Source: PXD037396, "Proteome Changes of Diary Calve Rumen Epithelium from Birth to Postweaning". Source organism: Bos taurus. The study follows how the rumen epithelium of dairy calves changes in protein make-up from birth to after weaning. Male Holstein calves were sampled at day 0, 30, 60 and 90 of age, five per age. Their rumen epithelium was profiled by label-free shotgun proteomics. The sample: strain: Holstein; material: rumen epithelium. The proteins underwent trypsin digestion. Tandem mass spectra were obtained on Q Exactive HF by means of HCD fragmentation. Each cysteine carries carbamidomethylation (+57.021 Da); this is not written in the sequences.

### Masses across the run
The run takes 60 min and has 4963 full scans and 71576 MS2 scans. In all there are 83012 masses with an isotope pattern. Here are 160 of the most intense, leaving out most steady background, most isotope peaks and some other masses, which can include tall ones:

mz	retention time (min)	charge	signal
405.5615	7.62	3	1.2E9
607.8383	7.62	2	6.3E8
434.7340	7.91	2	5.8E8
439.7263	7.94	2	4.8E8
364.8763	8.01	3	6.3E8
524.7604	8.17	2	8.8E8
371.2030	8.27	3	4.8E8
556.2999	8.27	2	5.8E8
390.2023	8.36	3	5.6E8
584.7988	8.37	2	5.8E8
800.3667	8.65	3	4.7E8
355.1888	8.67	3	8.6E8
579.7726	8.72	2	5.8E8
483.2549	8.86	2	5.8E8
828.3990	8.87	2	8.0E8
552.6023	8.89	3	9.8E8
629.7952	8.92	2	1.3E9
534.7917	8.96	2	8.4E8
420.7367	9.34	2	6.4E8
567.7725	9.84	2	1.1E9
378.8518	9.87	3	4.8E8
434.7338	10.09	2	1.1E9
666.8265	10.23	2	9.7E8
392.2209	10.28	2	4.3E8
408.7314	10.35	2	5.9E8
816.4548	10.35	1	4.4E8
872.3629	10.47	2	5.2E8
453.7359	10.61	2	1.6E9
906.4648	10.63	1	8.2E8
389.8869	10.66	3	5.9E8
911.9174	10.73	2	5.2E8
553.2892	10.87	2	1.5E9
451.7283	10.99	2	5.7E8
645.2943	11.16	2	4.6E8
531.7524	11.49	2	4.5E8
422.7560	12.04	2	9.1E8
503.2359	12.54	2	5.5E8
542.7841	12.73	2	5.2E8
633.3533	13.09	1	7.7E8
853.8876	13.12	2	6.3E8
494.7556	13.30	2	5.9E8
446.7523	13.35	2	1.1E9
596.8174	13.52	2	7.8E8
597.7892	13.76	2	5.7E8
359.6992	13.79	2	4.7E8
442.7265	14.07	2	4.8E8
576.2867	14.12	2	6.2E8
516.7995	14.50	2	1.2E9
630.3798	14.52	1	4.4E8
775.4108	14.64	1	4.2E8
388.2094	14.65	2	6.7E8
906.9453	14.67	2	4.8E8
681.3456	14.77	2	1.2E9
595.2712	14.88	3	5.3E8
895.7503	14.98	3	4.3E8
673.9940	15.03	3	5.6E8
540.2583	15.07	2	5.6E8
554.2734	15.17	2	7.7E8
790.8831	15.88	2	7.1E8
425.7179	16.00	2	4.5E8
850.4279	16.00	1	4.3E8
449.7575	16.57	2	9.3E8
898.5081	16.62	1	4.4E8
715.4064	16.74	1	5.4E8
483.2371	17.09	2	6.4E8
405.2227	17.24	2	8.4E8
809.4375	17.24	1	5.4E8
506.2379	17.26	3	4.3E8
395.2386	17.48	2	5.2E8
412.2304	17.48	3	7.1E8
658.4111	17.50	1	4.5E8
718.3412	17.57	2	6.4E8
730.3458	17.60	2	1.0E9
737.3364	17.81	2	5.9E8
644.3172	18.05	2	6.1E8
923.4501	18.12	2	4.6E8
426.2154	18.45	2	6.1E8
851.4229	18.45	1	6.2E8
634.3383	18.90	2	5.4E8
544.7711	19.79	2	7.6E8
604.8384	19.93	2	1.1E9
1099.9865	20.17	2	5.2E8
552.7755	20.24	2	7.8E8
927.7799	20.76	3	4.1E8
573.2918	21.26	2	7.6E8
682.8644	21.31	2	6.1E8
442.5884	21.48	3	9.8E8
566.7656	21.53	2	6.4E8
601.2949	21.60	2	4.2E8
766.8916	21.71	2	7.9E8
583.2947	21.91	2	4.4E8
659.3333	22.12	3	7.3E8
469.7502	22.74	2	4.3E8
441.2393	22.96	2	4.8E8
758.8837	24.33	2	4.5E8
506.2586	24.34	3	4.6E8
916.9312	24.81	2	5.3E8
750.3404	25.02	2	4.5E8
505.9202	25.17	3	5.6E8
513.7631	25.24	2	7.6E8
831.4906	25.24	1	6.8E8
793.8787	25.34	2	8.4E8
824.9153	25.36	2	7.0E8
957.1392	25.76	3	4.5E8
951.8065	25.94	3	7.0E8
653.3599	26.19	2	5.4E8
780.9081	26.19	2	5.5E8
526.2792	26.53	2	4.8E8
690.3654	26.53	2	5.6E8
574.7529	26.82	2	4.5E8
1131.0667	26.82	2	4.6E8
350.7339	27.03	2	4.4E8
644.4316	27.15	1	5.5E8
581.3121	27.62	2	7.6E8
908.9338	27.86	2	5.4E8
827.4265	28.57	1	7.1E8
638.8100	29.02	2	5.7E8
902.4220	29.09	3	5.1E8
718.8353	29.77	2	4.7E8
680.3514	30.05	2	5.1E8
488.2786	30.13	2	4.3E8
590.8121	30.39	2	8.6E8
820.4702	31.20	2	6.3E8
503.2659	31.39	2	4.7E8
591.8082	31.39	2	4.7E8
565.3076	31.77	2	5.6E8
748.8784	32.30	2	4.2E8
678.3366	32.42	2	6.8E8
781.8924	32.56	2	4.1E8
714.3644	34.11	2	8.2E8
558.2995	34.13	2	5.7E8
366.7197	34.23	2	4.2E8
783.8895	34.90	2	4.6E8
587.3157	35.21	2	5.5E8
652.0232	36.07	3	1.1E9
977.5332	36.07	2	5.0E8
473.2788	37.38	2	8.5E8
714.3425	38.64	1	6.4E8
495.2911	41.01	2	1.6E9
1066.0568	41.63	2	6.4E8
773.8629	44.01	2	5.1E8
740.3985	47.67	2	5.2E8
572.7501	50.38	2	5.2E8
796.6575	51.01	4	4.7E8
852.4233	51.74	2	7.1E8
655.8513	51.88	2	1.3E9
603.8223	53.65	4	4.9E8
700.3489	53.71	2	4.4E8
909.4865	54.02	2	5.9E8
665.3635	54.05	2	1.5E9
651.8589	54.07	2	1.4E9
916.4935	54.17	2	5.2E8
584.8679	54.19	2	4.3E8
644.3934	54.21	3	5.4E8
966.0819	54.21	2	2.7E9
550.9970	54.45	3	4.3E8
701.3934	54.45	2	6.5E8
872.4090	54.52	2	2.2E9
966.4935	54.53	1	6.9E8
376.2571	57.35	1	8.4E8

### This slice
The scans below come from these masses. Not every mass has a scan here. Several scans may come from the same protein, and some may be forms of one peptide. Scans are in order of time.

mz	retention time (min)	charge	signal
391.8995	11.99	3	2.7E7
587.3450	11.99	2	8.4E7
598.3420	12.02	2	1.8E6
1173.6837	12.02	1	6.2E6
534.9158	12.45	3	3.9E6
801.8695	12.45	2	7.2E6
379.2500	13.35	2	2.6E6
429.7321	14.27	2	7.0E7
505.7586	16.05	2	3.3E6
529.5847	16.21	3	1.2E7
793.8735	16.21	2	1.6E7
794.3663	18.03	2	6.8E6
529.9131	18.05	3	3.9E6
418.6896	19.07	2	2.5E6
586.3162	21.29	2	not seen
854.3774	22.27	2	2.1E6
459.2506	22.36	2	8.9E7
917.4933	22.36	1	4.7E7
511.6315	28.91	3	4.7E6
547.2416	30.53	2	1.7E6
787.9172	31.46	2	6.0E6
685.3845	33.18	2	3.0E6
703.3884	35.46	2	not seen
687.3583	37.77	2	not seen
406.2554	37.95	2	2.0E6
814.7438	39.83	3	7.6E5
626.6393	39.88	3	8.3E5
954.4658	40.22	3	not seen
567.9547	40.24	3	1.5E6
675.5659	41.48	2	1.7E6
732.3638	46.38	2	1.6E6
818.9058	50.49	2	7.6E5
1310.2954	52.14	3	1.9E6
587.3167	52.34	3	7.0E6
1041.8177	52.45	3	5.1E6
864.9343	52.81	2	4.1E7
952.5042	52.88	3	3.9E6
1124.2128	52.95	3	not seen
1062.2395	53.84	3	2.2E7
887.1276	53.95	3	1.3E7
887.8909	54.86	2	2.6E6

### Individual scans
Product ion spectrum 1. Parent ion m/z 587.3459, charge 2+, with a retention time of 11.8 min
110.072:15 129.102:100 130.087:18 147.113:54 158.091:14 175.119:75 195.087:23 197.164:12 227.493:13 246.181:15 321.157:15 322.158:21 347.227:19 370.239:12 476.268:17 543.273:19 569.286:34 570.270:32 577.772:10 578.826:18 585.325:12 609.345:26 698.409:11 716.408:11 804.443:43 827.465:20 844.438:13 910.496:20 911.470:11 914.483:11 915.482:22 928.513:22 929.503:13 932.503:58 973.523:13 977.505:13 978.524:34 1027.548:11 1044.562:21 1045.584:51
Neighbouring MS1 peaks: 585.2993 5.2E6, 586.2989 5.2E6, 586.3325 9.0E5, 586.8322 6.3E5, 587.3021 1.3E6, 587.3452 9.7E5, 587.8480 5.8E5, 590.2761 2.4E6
ID: KLQSQIETVK 99%
Protein: Keratin, type II cytoskeletal 78 (KRT78, A6QNX5) (or a close relative)
Annotation: 147.113 is y1, 246.181 is y2, 347.227 is y3, 476.268 is y4, 804.443 is y7, 932.503 is y8, 1045.584 is y9, 370.239 is b3, 585.325 is b5, 698.409 is b6, 827.465 is b7, 928.513 is b8, 129.102 is y1-H2O, 130.087 is y1-NH3, 914.483 is y8-H2O, 915.482 is y8-NH3, 910.496 is b8-H2O, 911.470 is b8-NH3, 578.826 is precursor-NH3^2

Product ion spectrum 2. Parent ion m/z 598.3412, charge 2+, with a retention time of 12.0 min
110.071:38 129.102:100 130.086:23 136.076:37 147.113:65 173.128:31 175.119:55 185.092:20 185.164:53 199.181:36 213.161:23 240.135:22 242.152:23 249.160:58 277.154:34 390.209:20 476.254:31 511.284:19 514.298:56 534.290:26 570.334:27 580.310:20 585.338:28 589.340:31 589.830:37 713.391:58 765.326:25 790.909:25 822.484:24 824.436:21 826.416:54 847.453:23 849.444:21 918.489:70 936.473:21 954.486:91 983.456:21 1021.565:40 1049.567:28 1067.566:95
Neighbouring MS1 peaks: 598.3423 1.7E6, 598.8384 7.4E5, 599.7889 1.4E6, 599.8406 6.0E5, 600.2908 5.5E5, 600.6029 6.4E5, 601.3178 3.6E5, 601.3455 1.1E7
Relative to scan 1, the neutral mass is about 21.99 Da heavier. Shared peaks include that scan's b5 and y1. Shifted by that mass: that scan's b7 to 849.444, y7 to 826.416, y8 to 954.486, y9 to 1067.566.
ID: KLQSQIETVK with a sodium ion in place of a proton (+21.982 Da); the site is not settled 90%
Protein: Keratin, type II cytoskeletal 78 (KRT78, A6QNX5) (or a close relative)
Annotation: 147.113 is y1, 826.416 is y7, 954.486 is y8, 1067.566 is y9, 534.290 is y9^2, 585.338 is b5, 849.444 is b7, 1049.567 is b9, 129.102 is y1-H2O, 130.086 is y1-NH3, 936.473 is y8-H2O, 1021.565 is a9, 589.340 is precursor-H2O^2, 589.830 is precursor-NH3^2

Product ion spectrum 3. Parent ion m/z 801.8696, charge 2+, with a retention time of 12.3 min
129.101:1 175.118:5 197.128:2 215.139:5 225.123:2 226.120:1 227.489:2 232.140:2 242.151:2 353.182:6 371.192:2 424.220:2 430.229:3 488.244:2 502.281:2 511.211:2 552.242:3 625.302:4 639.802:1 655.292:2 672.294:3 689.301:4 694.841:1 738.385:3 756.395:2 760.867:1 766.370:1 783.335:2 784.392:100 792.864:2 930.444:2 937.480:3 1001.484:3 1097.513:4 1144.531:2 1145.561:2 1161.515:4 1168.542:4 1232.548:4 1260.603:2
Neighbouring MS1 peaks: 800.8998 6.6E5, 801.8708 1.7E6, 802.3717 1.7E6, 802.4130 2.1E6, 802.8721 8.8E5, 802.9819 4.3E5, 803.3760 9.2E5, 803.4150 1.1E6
ID: ELQACAQLHGNSM[+15.9949]K 99%
Protein: Keratin, type II cytoskeletal 78 (KRT78, A6QNX5) (or a close relative)
Annotation: 552.242 is y5, 689.301 is y6, 930.444 is y8, 1001.484 is y9, 1161.515 is y10, 1232.548 is y11, 371.192 is b3, 655.292 is b12^2, 129.101 is y1-H2O, 488.244 is y5-CH4SO, 625.302 is y6-CH4SO, 738.385 is y7-CH4SO, 937.480 is y9-CH4SO, 1097.513 is y10-CH4SO, 1168.542 is y11-CH4SO, 672.294 is y12-NH3^2, 225.123 is b2-H2O, 353.182 is b3-H2O, 424.220 is b4-H2O, 783.335 is b7-H2O, 215.139 is a2, 792.864 is precursor-H2O^2, 242.151 is int LQ

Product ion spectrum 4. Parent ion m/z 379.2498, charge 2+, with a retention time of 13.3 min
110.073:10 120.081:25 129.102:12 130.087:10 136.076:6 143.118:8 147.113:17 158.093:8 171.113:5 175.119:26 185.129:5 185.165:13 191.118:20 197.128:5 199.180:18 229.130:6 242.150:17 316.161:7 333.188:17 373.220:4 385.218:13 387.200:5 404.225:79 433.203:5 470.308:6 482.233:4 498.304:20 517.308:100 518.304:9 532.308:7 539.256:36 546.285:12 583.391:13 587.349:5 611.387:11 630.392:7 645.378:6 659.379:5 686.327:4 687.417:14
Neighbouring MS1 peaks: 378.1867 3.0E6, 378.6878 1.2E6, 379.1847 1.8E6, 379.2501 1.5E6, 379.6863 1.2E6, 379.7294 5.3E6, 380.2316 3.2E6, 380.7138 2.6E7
ID: KGAQIIK 70% / AANKLIK 15%
The fragments do not clearly separate these candidates.
Protein: Large ribosomal subunit protein uL22m (MRPL22, Q3SZX5), if the peptide is right
Annotation for the first candidate: 147.113 is y1, 385.218 is b4, 498.304 is b5, 611.387 is b6, 129.102 is y1-H2O, 130.087 is y1-NH3, 470.308 is a5, 583.391 is a6

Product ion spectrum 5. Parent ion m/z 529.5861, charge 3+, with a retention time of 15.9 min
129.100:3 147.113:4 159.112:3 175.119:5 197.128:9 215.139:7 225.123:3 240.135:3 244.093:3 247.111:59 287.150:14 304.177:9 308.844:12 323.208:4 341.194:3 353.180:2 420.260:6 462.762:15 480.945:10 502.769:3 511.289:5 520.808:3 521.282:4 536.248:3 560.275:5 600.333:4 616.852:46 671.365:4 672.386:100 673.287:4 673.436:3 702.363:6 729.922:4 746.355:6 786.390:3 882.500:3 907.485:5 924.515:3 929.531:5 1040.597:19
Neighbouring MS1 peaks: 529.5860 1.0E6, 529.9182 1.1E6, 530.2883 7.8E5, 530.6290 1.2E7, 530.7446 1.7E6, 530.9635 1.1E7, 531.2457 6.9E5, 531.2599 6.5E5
ID: ELQACAQLHGNSMK 90%
Protein: Keratin, type II cytoskeletal 78 (KRT78, A6QNX5) (or a close relative)
Annotation: 147.113 is y1, 536.248 is y5, 786.390 is y7, 673.287 is b6, 225.123 is b2-H2O, 353.180 is b3-H2O, 215.139 is a2

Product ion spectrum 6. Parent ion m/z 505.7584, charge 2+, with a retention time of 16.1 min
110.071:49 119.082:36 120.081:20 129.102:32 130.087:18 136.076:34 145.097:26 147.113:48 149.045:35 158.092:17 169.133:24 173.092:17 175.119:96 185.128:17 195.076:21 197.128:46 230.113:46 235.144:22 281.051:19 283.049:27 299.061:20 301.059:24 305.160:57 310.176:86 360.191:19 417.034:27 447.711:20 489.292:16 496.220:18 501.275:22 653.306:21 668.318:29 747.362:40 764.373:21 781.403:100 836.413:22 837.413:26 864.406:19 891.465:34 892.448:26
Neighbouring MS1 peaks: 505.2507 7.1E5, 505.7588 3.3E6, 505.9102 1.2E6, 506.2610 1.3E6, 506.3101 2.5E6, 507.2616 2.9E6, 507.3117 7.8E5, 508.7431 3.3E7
ID: TQLEELQK plus a sodium ion in place of a proton (+21.982 Da), site not determined 40%
Protein: Keratin, type II cytoskeletal 78 (KRT78, A6QNX5) (or a close relative), if the peptide is right
Annotation: 147.113 is y1, 668.318 is y5, 781.403 is y6, 230.113 is b2, 864.406 is b7, 129.102 is y1-H2O, 130.087 is y1-NH3, 764.373 is y6-NH3, 836.413 is a7

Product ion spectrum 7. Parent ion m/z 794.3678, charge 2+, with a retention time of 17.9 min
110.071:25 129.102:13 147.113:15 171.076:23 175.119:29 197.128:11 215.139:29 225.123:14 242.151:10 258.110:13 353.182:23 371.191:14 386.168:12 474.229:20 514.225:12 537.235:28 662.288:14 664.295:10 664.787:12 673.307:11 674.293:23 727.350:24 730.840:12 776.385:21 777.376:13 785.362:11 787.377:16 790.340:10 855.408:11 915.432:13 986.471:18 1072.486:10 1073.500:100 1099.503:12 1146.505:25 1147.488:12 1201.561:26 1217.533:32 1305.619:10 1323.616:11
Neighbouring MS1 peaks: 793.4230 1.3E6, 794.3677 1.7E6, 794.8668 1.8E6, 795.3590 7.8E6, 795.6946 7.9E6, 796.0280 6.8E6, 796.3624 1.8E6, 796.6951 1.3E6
Relative to scan 5, this peptide measures about 0.98 Da heavier. Shared peaks include scan 5's y1. Shifted by that mass: scan 5's y5 to 537.235, y7 to 787.377.
ID: ELQACAQLHGN[+0.9840]SMK 85%
Protein: Keratin, type II cytoskeletal 78 (KRT78, A6QNX5) (or a close relative)
Annotation: 147.113 is y1, 537.235 is y5, 674.293 is y6, 787.377 is y7, 915.432 is y8, 986.471 is y9, 1146.505 is y10, 1217.533 is y11, 371.191 is b3, 129.102 is y1-H2O, 664.295 is y12-H2O^2, 664.787 is y12-NH3^2, 225.123 is b2-H2O, 353.182 is b3-H2O, 215.139 is a2, 785.362 is precursor-H2O^2, 242.151 is int LQ, 110.071 is immonium H

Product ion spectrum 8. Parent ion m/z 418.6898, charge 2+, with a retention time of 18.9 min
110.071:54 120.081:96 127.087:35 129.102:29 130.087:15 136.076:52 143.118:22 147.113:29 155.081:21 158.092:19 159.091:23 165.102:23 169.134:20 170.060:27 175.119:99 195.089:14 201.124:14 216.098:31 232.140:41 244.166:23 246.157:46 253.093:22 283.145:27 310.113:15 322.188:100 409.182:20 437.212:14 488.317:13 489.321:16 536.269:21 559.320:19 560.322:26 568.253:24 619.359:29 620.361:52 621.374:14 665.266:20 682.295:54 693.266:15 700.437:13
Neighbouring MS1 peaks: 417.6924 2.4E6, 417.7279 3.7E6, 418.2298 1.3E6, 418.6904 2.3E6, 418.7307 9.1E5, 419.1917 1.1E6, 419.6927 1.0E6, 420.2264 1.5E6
ID: GPNMDFR 99%
Protein: Eukaryotic translation initiation factor 4H (EIF4H, Q1JPH6)
Annotation: 175.119 is y1, 322.188 is y2, 437.212 is y3, 568.253 is y4, 682.295 is y5, 155.081 is b2, 158.092 is y1-NH3, 665.266 is y5-NH3, 127.087 is a2, 120.081 is immonium F

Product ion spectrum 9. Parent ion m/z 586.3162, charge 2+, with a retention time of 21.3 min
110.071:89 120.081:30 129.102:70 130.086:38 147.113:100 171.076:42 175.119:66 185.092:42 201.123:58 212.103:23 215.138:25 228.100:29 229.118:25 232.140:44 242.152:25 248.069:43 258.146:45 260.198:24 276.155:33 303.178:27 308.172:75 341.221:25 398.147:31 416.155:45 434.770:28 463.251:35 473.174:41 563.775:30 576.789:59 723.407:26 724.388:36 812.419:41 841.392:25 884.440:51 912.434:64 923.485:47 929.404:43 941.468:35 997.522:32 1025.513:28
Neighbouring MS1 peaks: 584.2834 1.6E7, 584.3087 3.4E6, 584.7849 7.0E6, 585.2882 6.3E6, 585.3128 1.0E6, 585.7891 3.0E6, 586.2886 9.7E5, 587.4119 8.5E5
ID: GMDLRPGNALK 90%
Protein: Leucine-rich repeat-containing protein 47 (LRRC47, A6QR01)
Annotation: 147.113 is y1, 260.198 is y2, 434.770 is y8^2, 841.392 is b8, 912.434 is b9, 1025.513 is b10, 129.102 is y1-H2O, 130.086 is y1-NH3, 884.440 is a9, 997.522 is a10

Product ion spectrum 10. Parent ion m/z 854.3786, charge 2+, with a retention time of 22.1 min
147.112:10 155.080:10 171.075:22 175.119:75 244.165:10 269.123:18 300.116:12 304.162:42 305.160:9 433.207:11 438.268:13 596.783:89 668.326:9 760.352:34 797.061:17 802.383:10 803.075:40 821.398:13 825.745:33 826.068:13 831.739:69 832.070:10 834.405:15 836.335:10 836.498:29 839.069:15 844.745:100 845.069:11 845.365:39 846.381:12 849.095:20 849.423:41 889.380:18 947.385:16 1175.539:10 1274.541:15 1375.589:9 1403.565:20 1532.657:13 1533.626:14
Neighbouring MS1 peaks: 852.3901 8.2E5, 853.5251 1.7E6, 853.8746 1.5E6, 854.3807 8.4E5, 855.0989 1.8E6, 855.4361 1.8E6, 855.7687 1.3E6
ID: GPNMDFREPTEEER with an M+1 precursor 99%
Protein: Eukaryotic translation initiation factor 4H (EIF4H, Q1JPH6)
Annotation: 175.119 is y1, 304.162 is y2, 433.207 is y3, 760.352 is y6, 889.380 is y7, 596.783 is y9^2, 155.080 is b2, 269.123 is b3, 1274.541 is b11, 1403.565 is b12, 1532.657 is b13, 1175.539 is y9-NH3, 1375.589 is a12, 845.365 is precursor-NH3^2

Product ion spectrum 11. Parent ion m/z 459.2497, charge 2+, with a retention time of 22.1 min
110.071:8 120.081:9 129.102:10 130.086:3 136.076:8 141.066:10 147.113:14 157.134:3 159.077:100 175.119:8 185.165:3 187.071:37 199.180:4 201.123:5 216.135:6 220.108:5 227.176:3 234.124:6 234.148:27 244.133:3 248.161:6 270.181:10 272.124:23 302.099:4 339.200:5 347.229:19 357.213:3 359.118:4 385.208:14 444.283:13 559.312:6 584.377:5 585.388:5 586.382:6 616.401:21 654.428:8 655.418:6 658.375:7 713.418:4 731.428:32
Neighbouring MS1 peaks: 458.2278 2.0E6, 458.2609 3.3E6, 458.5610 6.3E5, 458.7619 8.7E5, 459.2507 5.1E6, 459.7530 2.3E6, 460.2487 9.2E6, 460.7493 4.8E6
ID: DADGVLLSK 99%
Protein: Keratin, type II cytoskeletal 78 (KRT78, A6QNX5) (or a close relative)
Annotation: 147.113 is y1, 234.148 is y2, 347.229 is y3, 616.401 is y6, 731.428 is y7, 187.071 is b2, 302.099 is b3, 359.118 is b4, 129.102 is y1-H2O, 130.086 is y1-NH3, 216.135 is y2-H2O, 713.418 is y7-H2O, 357.213 is y7-H2O^2, 159.077 is a2, 199.180 is int LL-CO, 201.123 is int LS, 227.176 is int LL, 270.181 is int GVL, 272.124 is int DGV, 385.208 is int DGVL

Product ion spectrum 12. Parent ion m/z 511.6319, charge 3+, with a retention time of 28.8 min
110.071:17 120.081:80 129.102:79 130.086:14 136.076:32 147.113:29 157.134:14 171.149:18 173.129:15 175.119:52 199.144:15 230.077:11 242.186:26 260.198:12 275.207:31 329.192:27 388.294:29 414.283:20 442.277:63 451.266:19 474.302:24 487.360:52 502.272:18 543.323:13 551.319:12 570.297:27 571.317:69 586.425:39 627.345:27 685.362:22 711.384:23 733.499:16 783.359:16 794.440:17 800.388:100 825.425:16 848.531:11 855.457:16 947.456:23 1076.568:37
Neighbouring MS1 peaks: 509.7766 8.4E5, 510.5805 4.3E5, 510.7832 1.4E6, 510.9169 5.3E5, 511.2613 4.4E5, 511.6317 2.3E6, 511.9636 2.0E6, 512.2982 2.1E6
ID: RATLENDFVVLKK 99%
Protein: Keratin, type II cytoskeletal 78 (KRT78, A6QNX5) (or a close relative)
Annotation: 147.113 is y1, 275.207 is y2, 388.294 is y3, 487.360 is y4, 586.425 is y5, 733.499 is y6, 329.192 is b3, 442.277 is b4, 571.317 is b5, 685.362 is b6, 800.388 is b7, 947.456 is b8, 129.102 is y1-H2O, 130.086 is y1-NH3, 783.359 is b7-NH3, 414.283 is a4, 543.323 is a5, 171.149 is int VV-CO, 199.144 is int VV, 230.077 is int ND, 242.186 is int LK, 120.081 is immonium F
Probable co-eluting peptide: LDRELIDKYQLK (3+), giving 260.198 is y2, 551.319 is y4, 627.345 is b5, 794.440 is y6, 855.457 is b7

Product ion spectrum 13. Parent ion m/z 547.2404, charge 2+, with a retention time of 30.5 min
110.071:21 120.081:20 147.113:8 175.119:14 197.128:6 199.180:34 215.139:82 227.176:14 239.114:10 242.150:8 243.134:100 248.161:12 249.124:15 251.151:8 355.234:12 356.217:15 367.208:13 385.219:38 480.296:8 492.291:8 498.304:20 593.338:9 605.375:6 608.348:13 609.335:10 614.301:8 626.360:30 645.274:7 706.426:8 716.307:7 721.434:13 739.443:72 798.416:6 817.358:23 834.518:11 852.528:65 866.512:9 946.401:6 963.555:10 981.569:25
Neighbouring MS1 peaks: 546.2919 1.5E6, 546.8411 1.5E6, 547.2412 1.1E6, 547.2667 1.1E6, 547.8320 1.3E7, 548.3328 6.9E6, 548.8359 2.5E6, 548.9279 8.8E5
ID: FETACFYR 90%
Protein: Glyoxalase domain-containing protein 4 (GLOD4, A0AAF6DM94)
Annotation: 175.119 is y1, 645.274 is y4, 716.307 is y5, 817.358 is y6, 946.401 is y7, 249.124 is a2, 120.081 is immonium F
Probable co-eluting peptide: LEILQIHTK (2+), giving 147.113 is y1, 243.134 is b2, 356.217 is b3, 626.360 is y5, 739.443 is y6, 852.528 is y7, 981.569 is y8

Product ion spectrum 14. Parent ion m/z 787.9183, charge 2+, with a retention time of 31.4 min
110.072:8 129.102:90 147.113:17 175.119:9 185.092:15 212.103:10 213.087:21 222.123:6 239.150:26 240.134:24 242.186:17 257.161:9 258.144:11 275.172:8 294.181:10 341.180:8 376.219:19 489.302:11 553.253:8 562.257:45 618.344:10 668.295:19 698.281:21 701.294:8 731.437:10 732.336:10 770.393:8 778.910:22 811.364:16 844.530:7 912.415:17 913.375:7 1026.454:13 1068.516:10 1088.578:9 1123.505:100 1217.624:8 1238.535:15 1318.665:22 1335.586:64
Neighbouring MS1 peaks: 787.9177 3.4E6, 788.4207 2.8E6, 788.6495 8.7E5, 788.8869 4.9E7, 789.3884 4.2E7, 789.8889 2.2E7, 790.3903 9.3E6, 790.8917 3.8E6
ID: QKTEDELLEITQK 99%
Protein: Carboxylic ester hydrolase (BREH1, F6RL89)
Annotation: 147.113 is y1, 275.172 is y2, 376.219 is y3, 489.302 is y4, 618.344 is y5, 731.437 is y6, 1088.578 is y9, 1217.624 is y10, 1318.665 is y11, 257.161 is b2, 129.102 is y1-H2O, 258.144 is y2-NH3, 239.150 is b2-H2O, 240.134 is b2-NH3, 341.180 is b3-NH3, 1068.516 is b9-H2O, 778.910 is precursor-H2O^2

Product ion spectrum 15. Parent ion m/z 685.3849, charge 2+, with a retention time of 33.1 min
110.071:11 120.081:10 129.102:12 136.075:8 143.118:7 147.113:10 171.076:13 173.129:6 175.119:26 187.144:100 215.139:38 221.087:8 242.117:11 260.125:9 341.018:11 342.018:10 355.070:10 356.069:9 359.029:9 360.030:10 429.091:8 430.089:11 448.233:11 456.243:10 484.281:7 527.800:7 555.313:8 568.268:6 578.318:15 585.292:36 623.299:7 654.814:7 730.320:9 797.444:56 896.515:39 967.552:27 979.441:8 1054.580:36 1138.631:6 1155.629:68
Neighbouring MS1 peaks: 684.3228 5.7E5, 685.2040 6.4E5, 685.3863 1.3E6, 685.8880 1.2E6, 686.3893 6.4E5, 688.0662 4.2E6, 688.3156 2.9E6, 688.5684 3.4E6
ID: TITSAVLVHCLR 99%
Protein: Carboxylic ester hydrolase (BREH1, F6RL89)
Annotation: 175.119 is y1, 448.233 is y3, 585.292 is y4, 797.444 is y6, 896.515 is y7, 967.552 is y8, 484.281 is y8^2, 1054.580 is y9, 527.800 is y9^2, 1155.629 is y10, 578.318 is y10^2, 215.139 is b2, 568.268 is y4-NH3, 456.243 is b5-H2O, 555.313 is b6-H2O, 187.144 is a2, 260.125 is int TSA, 110.071 is immonium H

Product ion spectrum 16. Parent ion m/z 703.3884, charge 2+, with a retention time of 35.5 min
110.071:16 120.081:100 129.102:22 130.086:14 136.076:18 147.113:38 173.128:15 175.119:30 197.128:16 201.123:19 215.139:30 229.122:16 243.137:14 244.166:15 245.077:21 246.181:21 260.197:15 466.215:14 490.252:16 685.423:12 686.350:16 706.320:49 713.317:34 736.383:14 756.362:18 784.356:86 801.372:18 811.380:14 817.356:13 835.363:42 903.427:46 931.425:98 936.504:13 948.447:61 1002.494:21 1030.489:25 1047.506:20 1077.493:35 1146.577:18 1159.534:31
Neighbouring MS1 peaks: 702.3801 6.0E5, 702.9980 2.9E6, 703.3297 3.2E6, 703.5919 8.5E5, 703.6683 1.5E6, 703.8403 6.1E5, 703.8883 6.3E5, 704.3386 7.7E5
ID: RATLEN[+0.9840]DFVVLK 95%
Protein: Keratin, type II cytoskeletal 78 (KRT78, A6QNX5) (or a close relative)
Annotation: 147.113 is y1, 260.197 is y2, 686.350 is b6, 801.372 is b7, 948.447 is b8, 1047.506 is b9, 1146.577 is b10, 129.102 is y1-H2O, 130.086 is y1-NH3, 784.356 is b7-NH3, 931.425 is b8-NH3, 466.215 is b8-NH3^2, 1030.489 is b9-NH3, 197.128 is int TL-H2O, 215.139 is int TL, 245.077 is int EN[+0.9840], 120.081 is immonium F

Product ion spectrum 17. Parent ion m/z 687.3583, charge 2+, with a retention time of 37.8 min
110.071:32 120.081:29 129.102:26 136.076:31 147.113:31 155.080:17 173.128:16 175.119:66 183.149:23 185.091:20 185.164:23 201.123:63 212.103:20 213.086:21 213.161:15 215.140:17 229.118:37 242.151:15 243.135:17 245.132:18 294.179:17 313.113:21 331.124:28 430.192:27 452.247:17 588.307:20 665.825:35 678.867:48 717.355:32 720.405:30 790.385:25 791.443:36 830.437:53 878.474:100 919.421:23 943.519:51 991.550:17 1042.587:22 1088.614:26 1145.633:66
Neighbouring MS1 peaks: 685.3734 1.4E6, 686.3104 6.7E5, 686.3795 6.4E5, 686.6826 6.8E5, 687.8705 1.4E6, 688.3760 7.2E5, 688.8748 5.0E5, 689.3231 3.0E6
ID: EVLLEAQDMAVR 90%
Protein: Large ribosomal subunit protein uL22m (MRPL22, Q3SZX5)
Annotation: 175.119 is y1, 790.385 is y7, 919.421 is y8, 229.118 is b2, 201.123 is a2

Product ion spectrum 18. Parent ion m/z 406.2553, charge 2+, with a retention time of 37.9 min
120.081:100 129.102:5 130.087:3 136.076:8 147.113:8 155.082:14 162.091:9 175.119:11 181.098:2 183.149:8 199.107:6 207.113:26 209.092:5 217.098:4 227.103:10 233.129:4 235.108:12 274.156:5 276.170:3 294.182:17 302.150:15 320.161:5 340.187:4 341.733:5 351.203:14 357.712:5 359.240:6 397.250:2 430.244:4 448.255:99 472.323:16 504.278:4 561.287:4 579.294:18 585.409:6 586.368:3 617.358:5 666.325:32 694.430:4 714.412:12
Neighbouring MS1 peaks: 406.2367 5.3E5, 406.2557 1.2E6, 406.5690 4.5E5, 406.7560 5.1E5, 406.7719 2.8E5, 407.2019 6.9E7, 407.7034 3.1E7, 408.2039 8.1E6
ID: EPILALR 90%
Protein: Serine/threonine-protein kinase ATR (ATR, F1MLY7)
Annotation: 175.119 is y1, 359.240 is y3, 472.323 is y4, 585.409 is y5, 341.733 is y6^2, 227.103 is b2, 340.187 is b3, 209.092 is b2-H2O, 199.107 is a2, 397.250 is precursor-H2O^2
Probable co-eluting peptide: FSMPGFK (2+), giving 147.113 is y1, 235.108 is b2, 294.182 is y2, 351.203 is y3, 448.255 is y4, 579.294 is y5, 666.325 is y6

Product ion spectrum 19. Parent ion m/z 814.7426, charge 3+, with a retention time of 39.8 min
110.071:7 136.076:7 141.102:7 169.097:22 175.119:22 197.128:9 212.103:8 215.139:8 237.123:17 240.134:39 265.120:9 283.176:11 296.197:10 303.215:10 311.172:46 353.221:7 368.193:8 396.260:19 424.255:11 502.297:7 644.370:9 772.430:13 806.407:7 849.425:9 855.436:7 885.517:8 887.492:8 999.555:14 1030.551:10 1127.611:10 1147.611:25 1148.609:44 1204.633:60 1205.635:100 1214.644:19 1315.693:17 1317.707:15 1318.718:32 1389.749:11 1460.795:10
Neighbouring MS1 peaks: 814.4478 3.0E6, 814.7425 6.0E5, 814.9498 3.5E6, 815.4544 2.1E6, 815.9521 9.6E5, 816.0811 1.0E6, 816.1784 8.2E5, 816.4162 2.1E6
ID: TYVSLTHIGSGAYGSVCSAIDKR 60%
Protein: Mitogen-activated protein kinase 13 (MAPK13, Q3T0N5), if the peptide is right
Annotation: 175.119 is y1, 303.215 is y2, 849.425 is y7, 265.120 is b2, 237.123 is a2, 110.071 is immonium H, 136.076 is immonium Y
Probable co-eluting peptide: APAAIGPYSQAVLVDR (2+), giving 169.097 is b2, 240.134 is b3, 311.172 is b4, 424.255 is b5, 502.297 is y4, 887.492 is y8, 1147.611 is y10, 1204.633 is y11, 1317.707 is y12

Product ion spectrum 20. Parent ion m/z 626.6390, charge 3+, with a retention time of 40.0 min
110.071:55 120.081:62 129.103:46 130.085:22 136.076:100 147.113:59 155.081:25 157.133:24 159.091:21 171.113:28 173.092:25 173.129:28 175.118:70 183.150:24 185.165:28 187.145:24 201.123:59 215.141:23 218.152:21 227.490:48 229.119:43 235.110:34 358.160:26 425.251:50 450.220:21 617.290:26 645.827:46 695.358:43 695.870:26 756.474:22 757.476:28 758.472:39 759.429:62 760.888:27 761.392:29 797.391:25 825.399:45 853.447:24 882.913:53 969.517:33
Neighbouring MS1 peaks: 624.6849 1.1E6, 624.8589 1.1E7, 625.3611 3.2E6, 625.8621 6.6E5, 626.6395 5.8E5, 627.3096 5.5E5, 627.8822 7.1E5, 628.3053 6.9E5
ID: IDEMVSFELPQREER 90%
Protein: ATPase family AAA domain-containing protein 3 (ATAD3, A7YWC4)
Annotation: 175.118 is y1, 645.827 is y10^2, 695.358 is y11^2, 825.399 is y13^2, 882.913 is y14^2, 229.119 is b2, 358.160 is b3, 797.391 is y6-NH3, 201.123 is a2, 120.081 is immonium F

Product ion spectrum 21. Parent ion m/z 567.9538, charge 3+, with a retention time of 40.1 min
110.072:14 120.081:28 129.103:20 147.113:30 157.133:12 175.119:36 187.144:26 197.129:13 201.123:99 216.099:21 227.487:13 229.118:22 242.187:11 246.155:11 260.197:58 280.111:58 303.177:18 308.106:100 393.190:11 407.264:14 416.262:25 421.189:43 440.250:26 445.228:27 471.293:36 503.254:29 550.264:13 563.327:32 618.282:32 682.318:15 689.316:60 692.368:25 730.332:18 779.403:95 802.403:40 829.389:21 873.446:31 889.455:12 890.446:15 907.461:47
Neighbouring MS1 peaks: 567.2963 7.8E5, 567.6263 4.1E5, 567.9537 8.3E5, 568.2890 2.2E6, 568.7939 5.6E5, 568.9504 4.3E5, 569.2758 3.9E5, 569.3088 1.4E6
ID: SQN[+0.9840]ASLQVAIADAEQR 75% / SQNASLQ[+0.9840]VAIADAEQR 20%
These differ only in where the modification sits.
Protein: Keratin, type II cytoskeletal 78 (KRT78, A6QNX5) (or a close relative)
Annotation for the first candidate: 175.119 is y1, 303.177 is y2, 503.254 is y4, 618.282 is y5, 689.316 is y6, 802.403 is y7, 873.446 is y8, 216.099 is b2, 730.332 is b7, 829.389 is b8, 393.190 is y7-NH3^2

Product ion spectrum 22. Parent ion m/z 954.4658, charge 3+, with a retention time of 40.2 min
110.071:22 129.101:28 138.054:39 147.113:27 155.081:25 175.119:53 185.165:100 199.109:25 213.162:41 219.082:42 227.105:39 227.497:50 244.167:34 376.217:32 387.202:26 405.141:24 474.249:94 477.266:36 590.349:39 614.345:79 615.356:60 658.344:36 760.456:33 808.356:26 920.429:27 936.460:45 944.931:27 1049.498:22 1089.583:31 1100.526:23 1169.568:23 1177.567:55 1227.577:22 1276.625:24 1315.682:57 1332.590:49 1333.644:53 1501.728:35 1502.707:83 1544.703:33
ID: IVGGDN[+0.9840]GDHFTITTDPESNQGILTTQK with an M+2 precursor 80% / IVGGDNGDHFTITTDPESNQGILTTQK with an M+3 precursor 10%
Either deamidation, or the instrument picked a heavier isotope.
Protein: Cadherin 3 (CDH3, A0AAA9T6Z9)
Annotation for the first candidate: 147.113 is y1, 376.217 is y3, 477.266 is y4, 590.349 is y5, 760.456 is y7, 1089.583 is y10, 1315.682 is y12, 658.344 is y12^2, 213.162 is b2, 1227.577 is b12, 1544.703 is b15, 129.101 is y1-H2O, 185.165 is a2, 110.071 is immonium H

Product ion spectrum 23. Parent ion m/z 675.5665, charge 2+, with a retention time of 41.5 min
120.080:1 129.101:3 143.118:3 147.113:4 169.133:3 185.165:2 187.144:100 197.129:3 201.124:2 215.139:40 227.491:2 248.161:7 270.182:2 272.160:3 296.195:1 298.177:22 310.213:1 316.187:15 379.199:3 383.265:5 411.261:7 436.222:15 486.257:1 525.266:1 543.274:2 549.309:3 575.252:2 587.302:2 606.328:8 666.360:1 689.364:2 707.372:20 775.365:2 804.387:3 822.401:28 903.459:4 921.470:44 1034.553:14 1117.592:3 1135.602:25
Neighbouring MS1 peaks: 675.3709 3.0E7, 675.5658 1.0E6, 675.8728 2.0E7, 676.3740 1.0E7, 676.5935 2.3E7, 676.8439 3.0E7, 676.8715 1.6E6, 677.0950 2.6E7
ID: unidentified
A peptide near this m/z would explain some peaks: TLTIVDTGIGMTK (2+), giving 147.113 is y1, 215.139 is b2, 248.161 is y2, 316.187 is b3, 379.199 is y3, 436.222 is y4, 549.309 is y5, 606.328 is y6, 707.372 is y7, 822.401 is y8, 921.470 is y9, 1034.553 is y10, 1135.602 is y11

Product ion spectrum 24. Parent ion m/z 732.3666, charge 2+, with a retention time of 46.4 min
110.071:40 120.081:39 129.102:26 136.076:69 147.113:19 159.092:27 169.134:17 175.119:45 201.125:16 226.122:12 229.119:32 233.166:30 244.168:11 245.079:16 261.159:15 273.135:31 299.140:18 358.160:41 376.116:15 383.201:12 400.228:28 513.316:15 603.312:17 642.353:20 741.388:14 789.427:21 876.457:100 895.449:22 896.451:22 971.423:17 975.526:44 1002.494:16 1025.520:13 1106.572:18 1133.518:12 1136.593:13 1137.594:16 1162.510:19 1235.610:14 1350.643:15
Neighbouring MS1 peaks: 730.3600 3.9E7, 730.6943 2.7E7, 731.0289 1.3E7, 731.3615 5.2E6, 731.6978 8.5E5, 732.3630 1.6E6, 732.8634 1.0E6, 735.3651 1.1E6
Relative to scan 20, this peptide measures about 414.18 Da lighter. The peaks in common include scan 20's b2, b3 and y1.
ID: IDEMVSFELPQR 99%
Protein: ATPase family AAA domain-containing protein 3 (ATAD3, A7YWC4)
Annotation: 175.119 is y1, 400.228 is y3, 513.316 is y4, 642.353 is y5, 789.427 is y6, 876.457 is y7, 975.526 is y8, 1106.572 is y9, 1235.610 is y10, 1350.643 is y11, 229.119 is b2, 358.160 is b3, 383.201 is y3-NH3, 201.125 is a2, 245.079 is int DE, 376.116 is int DEM, 120.081 is immonium F

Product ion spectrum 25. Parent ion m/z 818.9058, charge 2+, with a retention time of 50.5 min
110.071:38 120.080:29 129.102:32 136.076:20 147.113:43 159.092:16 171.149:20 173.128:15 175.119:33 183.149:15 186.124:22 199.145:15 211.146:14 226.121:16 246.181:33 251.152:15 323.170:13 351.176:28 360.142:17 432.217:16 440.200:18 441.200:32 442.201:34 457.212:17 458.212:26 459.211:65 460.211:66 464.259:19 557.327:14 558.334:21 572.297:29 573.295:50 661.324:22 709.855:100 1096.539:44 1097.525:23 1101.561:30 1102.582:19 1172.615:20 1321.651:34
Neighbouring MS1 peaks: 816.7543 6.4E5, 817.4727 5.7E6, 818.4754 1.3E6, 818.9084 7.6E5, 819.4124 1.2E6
ID: FAPPQPAEPWTFVK, carrying a sodium ion in place of a proton (+21.982 Da) at an undetermined site 40%
Protein: Carboxylic ester hydrolase (BREH1, F6RL89), if the peptide is right
Annotation: 147.113 is y1, 246.181 is y2, 1096.539 is y9, 1321.651 is y11, 661.324 is y11^2, 709.855 is y12^2, 129.102 is y1-H2O, 323.170 is int PPQ, 120.080 is immonium F, 159.092 is immonium W

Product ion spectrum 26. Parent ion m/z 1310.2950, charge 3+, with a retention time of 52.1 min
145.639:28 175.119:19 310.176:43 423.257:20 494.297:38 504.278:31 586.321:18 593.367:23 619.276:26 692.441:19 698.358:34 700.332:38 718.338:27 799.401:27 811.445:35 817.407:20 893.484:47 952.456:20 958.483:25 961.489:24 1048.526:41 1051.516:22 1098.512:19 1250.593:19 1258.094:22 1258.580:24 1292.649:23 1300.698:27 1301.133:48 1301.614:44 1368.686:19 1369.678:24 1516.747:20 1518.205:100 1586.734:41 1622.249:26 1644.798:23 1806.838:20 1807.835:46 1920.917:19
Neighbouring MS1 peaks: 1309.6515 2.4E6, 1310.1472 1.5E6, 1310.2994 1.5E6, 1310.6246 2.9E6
ID: LTASQALAHPFFEPFRDPEEETEAQQPLEDSLER with an M+1 precursor 60%
Protein: Mitogen-activated protein kinase 13 (MAPK13, Q3T0N5), if the peptide is right
Annotation: 175.119 is y1, 504.278 is y4, 958.483 is y8, 1258.094 is y21^2, 1518.205 is y25^2, 1586.734 is y26^2, 1622.249 is y27^2, 893.484 is b9, 698.358 is b13-H2O^2

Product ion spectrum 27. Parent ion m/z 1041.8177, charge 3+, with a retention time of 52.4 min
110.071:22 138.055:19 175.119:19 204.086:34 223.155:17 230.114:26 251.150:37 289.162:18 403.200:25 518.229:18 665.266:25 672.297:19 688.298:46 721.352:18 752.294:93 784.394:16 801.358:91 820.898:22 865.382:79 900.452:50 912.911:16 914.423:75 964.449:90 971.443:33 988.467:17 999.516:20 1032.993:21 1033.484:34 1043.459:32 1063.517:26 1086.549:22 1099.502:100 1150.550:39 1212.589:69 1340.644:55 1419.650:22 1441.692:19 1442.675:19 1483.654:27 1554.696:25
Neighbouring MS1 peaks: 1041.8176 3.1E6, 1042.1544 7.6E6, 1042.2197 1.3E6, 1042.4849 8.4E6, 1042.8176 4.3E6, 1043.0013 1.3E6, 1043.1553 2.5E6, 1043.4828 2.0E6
ID: HLYEEELGQLQTQASDMSVVLSM[+15.9949]DNNR 99%
Protein: Keratin, type II cytoskeletal 78 (KRT78, A6QNX5) (or a close relative)
Annotation: 175.119 is y1, 289.162 is y2, 403.200 is y3, 518.229 is y4, 665.266 is y5, 752.294 is y6, 865.382 is y7, 964.449 is y8, 1063.517 is y9, 1150.550 is y10, 1483.654 is y13, 1554.696 is y14, 251.150 is b2, 672.297 is b5, 914.423 is b7, 971.443 is b8, 1099.502 is b9, 1212.589 is b10, 1340.644 is b11, 1441.692 is b12, 721.352 is b12^2, 820.898 is b14^2, 688.298 is y6-CH4SO, 900.452 is y8-CH4SO, 999.516 is y9-CH4SO, 1086.549 is y10-CH4SO, 1419.650 is y13-CH4SO, 223.155 is a2, 230.114 is int QT, 110.071 is immonium H

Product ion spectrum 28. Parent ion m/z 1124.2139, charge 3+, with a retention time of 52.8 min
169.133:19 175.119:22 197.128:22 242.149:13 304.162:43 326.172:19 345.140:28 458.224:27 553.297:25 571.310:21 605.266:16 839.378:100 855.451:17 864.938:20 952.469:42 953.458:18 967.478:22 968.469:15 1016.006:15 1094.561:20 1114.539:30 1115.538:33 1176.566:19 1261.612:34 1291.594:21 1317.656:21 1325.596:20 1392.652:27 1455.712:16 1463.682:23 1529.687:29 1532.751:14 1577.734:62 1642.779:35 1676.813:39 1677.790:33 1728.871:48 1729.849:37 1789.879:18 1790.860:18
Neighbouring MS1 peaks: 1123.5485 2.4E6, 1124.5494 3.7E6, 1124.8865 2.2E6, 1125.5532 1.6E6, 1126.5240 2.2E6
ID: TVIGDHGDEQSSVFGIPVLQDGASEEEINLSK 60%
Protein: Carboxylic ester hydrolase (BREH1, F6RL89), if the peptide is right
Annotation: 1176.566 is y11, 1291.594 is y12, 1532.751 is y14, 1728.871 is y16, 864.938 is y16^2, 1325.596 is b13, 1529.687 is b15, 1642.779 is b16, 1455.712 is b28^2, 605.266 is b12-NH3^2, 967.478 is b19-H2O^2, 345.140 is int EQS, 553.297 is int PVLQD

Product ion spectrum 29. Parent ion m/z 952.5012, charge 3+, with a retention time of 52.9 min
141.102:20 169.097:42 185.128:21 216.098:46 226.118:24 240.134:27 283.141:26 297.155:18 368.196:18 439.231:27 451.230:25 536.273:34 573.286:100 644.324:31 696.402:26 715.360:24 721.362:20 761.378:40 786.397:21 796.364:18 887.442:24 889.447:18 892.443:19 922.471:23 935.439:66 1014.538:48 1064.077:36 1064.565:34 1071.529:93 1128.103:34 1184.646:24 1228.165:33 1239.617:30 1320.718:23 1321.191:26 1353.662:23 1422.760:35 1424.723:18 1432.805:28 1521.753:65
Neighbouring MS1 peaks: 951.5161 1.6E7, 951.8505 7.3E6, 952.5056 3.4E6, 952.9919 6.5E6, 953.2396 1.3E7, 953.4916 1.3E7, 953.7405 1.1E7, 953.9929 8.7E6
ID: SQNASLQVAIADAEQRGELALKDAQTK 90%
Protein: Keratin, type II cytoskeletal 78 (KRT78, A6QNX5) (or a close relative)
Annotation: 922.471 is y17^2, 1014.538 is y19^2, 1064.077 is y20^2, 1128.103 is y21^2, 1184.646 is y22^2, 1228.165 is y23^2, 1320.718 is y25^2, 216.098 is b2

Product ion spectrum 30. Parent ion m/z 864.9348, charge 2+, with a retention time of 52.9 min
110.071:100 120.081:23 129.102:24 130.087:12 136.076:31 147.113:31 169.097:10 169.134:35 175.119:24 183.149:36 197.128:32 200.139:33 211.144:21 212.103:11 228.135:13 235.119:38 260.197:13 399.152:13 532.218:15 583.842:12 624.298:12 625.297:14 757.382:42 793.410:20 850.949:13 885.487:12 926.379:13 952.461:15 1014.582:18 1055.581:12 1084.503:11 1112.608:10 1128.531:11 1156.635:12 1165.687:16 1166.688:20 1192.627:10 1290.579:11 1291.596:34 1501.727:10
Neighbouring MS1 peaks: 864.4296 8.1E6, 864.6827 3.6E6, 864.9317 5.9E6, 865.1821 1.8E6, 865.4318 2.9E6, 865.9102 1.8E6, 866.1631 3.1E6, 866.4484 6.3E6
ID: PVLQDGASEEEINLSK 60%
Protein: Carboxylic ester hydrolase (BREH1, F6RL89), if the peptide is right
Annotation: 147.113 is y1, 1291.596 is y12, 197.128 is b2, 129.102 is y1-H2O, 130.087 is y1-NH3, 169.134 is a2

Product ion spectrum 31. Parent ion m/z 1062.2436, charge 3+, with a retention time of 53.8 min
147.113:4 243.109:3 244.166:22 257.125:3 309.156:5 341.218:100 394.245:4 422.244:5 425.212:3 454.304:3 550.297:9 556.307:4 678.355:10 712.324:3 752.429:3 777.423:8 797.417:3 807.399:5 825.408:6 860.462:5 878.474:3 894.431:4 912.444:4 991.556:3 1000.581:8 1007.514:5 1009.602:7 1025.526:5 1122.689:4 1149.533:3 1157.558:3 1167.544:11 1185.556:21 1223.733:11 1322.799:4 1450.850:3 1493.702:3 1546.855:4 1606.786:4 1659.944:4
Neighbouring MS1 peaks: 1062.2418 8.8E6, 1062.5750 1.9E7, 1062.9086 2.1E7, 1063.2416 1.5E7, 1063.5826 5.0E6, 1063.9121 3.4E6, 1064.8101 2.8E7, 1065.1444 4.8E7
ID: LGEGSGGPGLSLCPPGGIQQVTINQSLLIPPK 99%
Protein: Keratin, type II cytoskeletal 78 (KRT78, A6QNX5) (or a close relative)
Annotation: 147.113 is y1, 244.166 is y2, 341.218 is y3, 454.304 is y4, 1009.602 is y9, 1122.689 is y10, 1223.733 is y11, 1322.799 is y12, 1450.850 is y13, 1000.581 is y19^2, 712.324 is b9, 825.408 is b10, 912.444 is b11, 1025.526 is b12, 1185.556 is b13, 1493.702 is b17, 1606.786 is b18, 807.399 is b10-H2O, 894.431 is b11-H2O, 1007.514 is b12-H2O, 1167.544 is b13-H2O, 797.417 is a10, 1157.558 is a13, 243.109 is int NQ, 257.125 is int QQ, 309.156 is int PPGG, 550.297 is int PPGGIQ

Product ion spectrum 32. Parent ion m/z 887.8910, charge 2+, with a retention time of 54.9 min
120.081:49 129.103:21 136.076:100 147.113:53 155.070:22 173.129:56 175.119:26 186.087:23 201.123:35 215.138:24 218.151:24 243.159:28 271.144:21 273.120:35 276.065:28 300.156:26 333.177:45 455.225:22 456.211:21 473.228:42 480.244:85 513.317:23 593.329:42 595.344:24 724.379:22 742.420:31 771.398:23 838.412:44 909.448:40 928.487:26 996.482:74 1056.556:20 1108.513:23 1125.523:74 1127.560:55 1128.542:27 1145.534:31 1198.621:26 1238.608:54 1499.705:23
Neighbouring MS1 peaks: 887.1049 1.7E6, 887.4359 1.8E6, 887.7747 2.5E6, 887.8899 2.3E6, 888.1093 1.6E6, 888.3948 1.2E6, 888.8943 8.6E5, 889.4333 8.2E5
ID: DCGDEAAQWFTSFLK 99%
Protein: Mitochondrial amidoxime reducing component 2 (MTARC2, Q1LZH1)
Annotation: 147.113 is y1, 595.344 is y5, 742.420 is y6, 928.487 is y7, 1056.556 is y8, 1198.621 is y10, 1499.705 is y13, 276.065 is b2, 129.103 is y1-H2O, 120.081 is immonium F
Probable co-eluting peptide: SLSNAINASTGEYLLESANMLFGEK (3+), giving 201.123 is b2, 333.177 is y3, 480.244 is y4, 593.329 is y5, 771.398 is b8, 838.412 is y7, 909.448 is y8, 996.482 is y9, 1125.523 is y10, 1238.608 is y11

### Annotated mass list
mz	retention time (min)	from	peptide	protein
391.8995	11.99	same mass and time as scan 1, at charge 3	KLQSQIETVK	KRT78 (or a close relative)
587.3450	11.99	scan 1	KLQSQIETVK	KRT78 (or a close relative)
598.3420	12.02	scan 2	KLQSQIETVK and a sodium ion in place of a proton (+21.982 Da), position not fixed by the fragments	KRT78 (or a close relative)
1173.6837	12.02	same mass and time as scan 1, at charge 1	KLQSQIETVK	KRT78 (or a close relative)
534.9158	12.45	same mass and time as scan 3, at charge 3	ELQACAQLHGNSM[+15.9949]K	KRT78 (or a close relative)
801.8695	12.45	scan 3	ELQACAQLHGNSM[+15.9949]K	KRT78 (or a close relative)
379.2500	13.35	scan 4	KGAQIIK (uncertain)	MRPL22, if the peptide is right
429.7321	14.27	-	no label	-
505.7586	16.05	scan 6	TQLEELQK with a sodium ion in place of a proton (+21.982 Da); the site is not settled (only a guess)	KRT78 (or a close relative), if the peptide is right
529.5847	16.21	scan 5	ELQACAQLHGNSMK	KRT78 (or a close relative)
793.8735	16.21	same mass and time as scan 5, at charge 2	ELQACAQLHGNSMK	KRT78 (or a close relative)
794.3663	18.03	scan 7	ELQACAQLHGN[+0.9840]SMK	KRT78 (or a close relative)
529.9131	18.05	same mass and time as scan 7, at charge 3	ELQACAQLHGN[+0.9840]SMK	KRT78 (or a close relative)
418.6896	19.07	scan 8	GPNMDFR	EIF4H
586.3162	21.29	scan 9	GMDLRPGNALK	LRRC47
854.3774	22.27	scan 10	GPNMDFREPTEEER with an M+1 precursor	EIF4H
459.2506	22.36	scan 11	DADGVLLSK	KRT78 (or a close relative)
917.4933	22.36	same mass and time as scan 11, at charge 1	DADGVLLSK	KRT78 (or a close relative)
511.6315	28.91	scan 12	RATLENDFVVLKK	KRT78 (or a close relative)
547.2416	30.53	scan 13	FETACFYR	GLOD4
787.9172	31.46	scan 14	QKTEDELLEITQK	BREH1
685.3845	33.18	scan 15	TITSAVLVHCLR	BREH1
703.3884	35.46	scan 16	RATLEN[+0.9840]DFVVLK	KRT78 (or a close relative)
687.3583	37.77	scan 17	EVLLEAQDMAVR	MRPL22
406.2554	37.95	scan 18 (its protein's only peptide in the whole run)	EPILALR	ATR (rests on one peptide)
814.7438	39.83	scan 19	TYVSLTHIGSGAYGSVCSAIDKR (uncertain)	MAPK13, if the peptide is right
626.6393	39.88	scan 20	IDEMVSFELPQREER	ATAD3
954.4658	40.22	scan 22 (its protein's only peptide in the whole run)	IVGGDN[+0.9840]GDHFTITTDPESNQGILTTQK with an M+2 precursor (uncertain)	CDH3 (rests on one peptide)
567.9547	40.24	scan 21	SQN[+0.9840]ASLQVAIADAEQR (site uncertain)	KRT78 (or a close relative)
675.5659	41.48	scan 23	no label	-
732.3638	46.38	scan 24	IDEMVSFELPQR	ATAD3
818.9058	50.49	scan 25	FAPPQPAEPWTFVK and a sodium ion in place of a proton (+21.982 Da), position not fixed by the fragments (only a guess)	BREH1, if the peptide is right
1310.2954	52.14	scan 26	LTASQALAHPFFEPFRDPEEETEAQQPLEDSLER with an M+1 precursor (uncertain)	MAPK13, if the peptide is right
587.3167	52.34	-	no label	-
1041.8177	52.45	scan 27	HLYEEELGQLQTQASDMSVVLSM[+15.9949]DNNR	KRT78 (or a close relative)
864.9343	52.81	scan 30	PVLQDGASEEEINLSK (uncertain)	BREH1, if the peptide is right
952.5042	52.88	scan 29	SQNASLQVAIADAEQRGELALKDAQTK	KRT78 (or a close relative)
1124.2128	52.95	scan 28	TVIGDHGDEQSSVFGIPVLQDGASEEEINLSK (uncertain)	BREH1, if the peptide is right
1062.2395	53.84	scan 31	LGEGSGGPGLSLCPPGGIQQVTINQSLLIPPK	KRT78 (or a close relative)
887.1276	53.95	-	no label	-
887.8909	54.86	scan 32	DCGDEAAQWFTSFLK	MTARC2

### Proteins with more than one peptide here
- Scans 1, 2, 3, 5, 7, 11, 12, 16, 21, 27, 29 and 31: 9 peptides of Keratin, type II cytoskeletal 78 (KRT78, A6QNX5). These scans cover residues 60-91, 202-223, 242-268, 304-317 and 332-368 of its 528 residues. Scan 6 may belong here too.
- Scans 8 and 10: 2 peptides of Eukaryotic translation initiation factor 4H (EIF4H, Q1JPH6). These scans cover residues 172-185 of its 228 residues.
- Scans 14 and 15: 2 peptides of Carboxylic ester hydrolase (BREH1, F6RL89). These scans cover residues 276-300 of its 567 residues. Scans 25, 28 and 30 may belong here too.
- Scans 20 and 24: 2 peptides of ATPase family AAA domain-containing protein 3 (ATAD3, A7YWC4). These scans cover residues 466-480 of its 586 residues.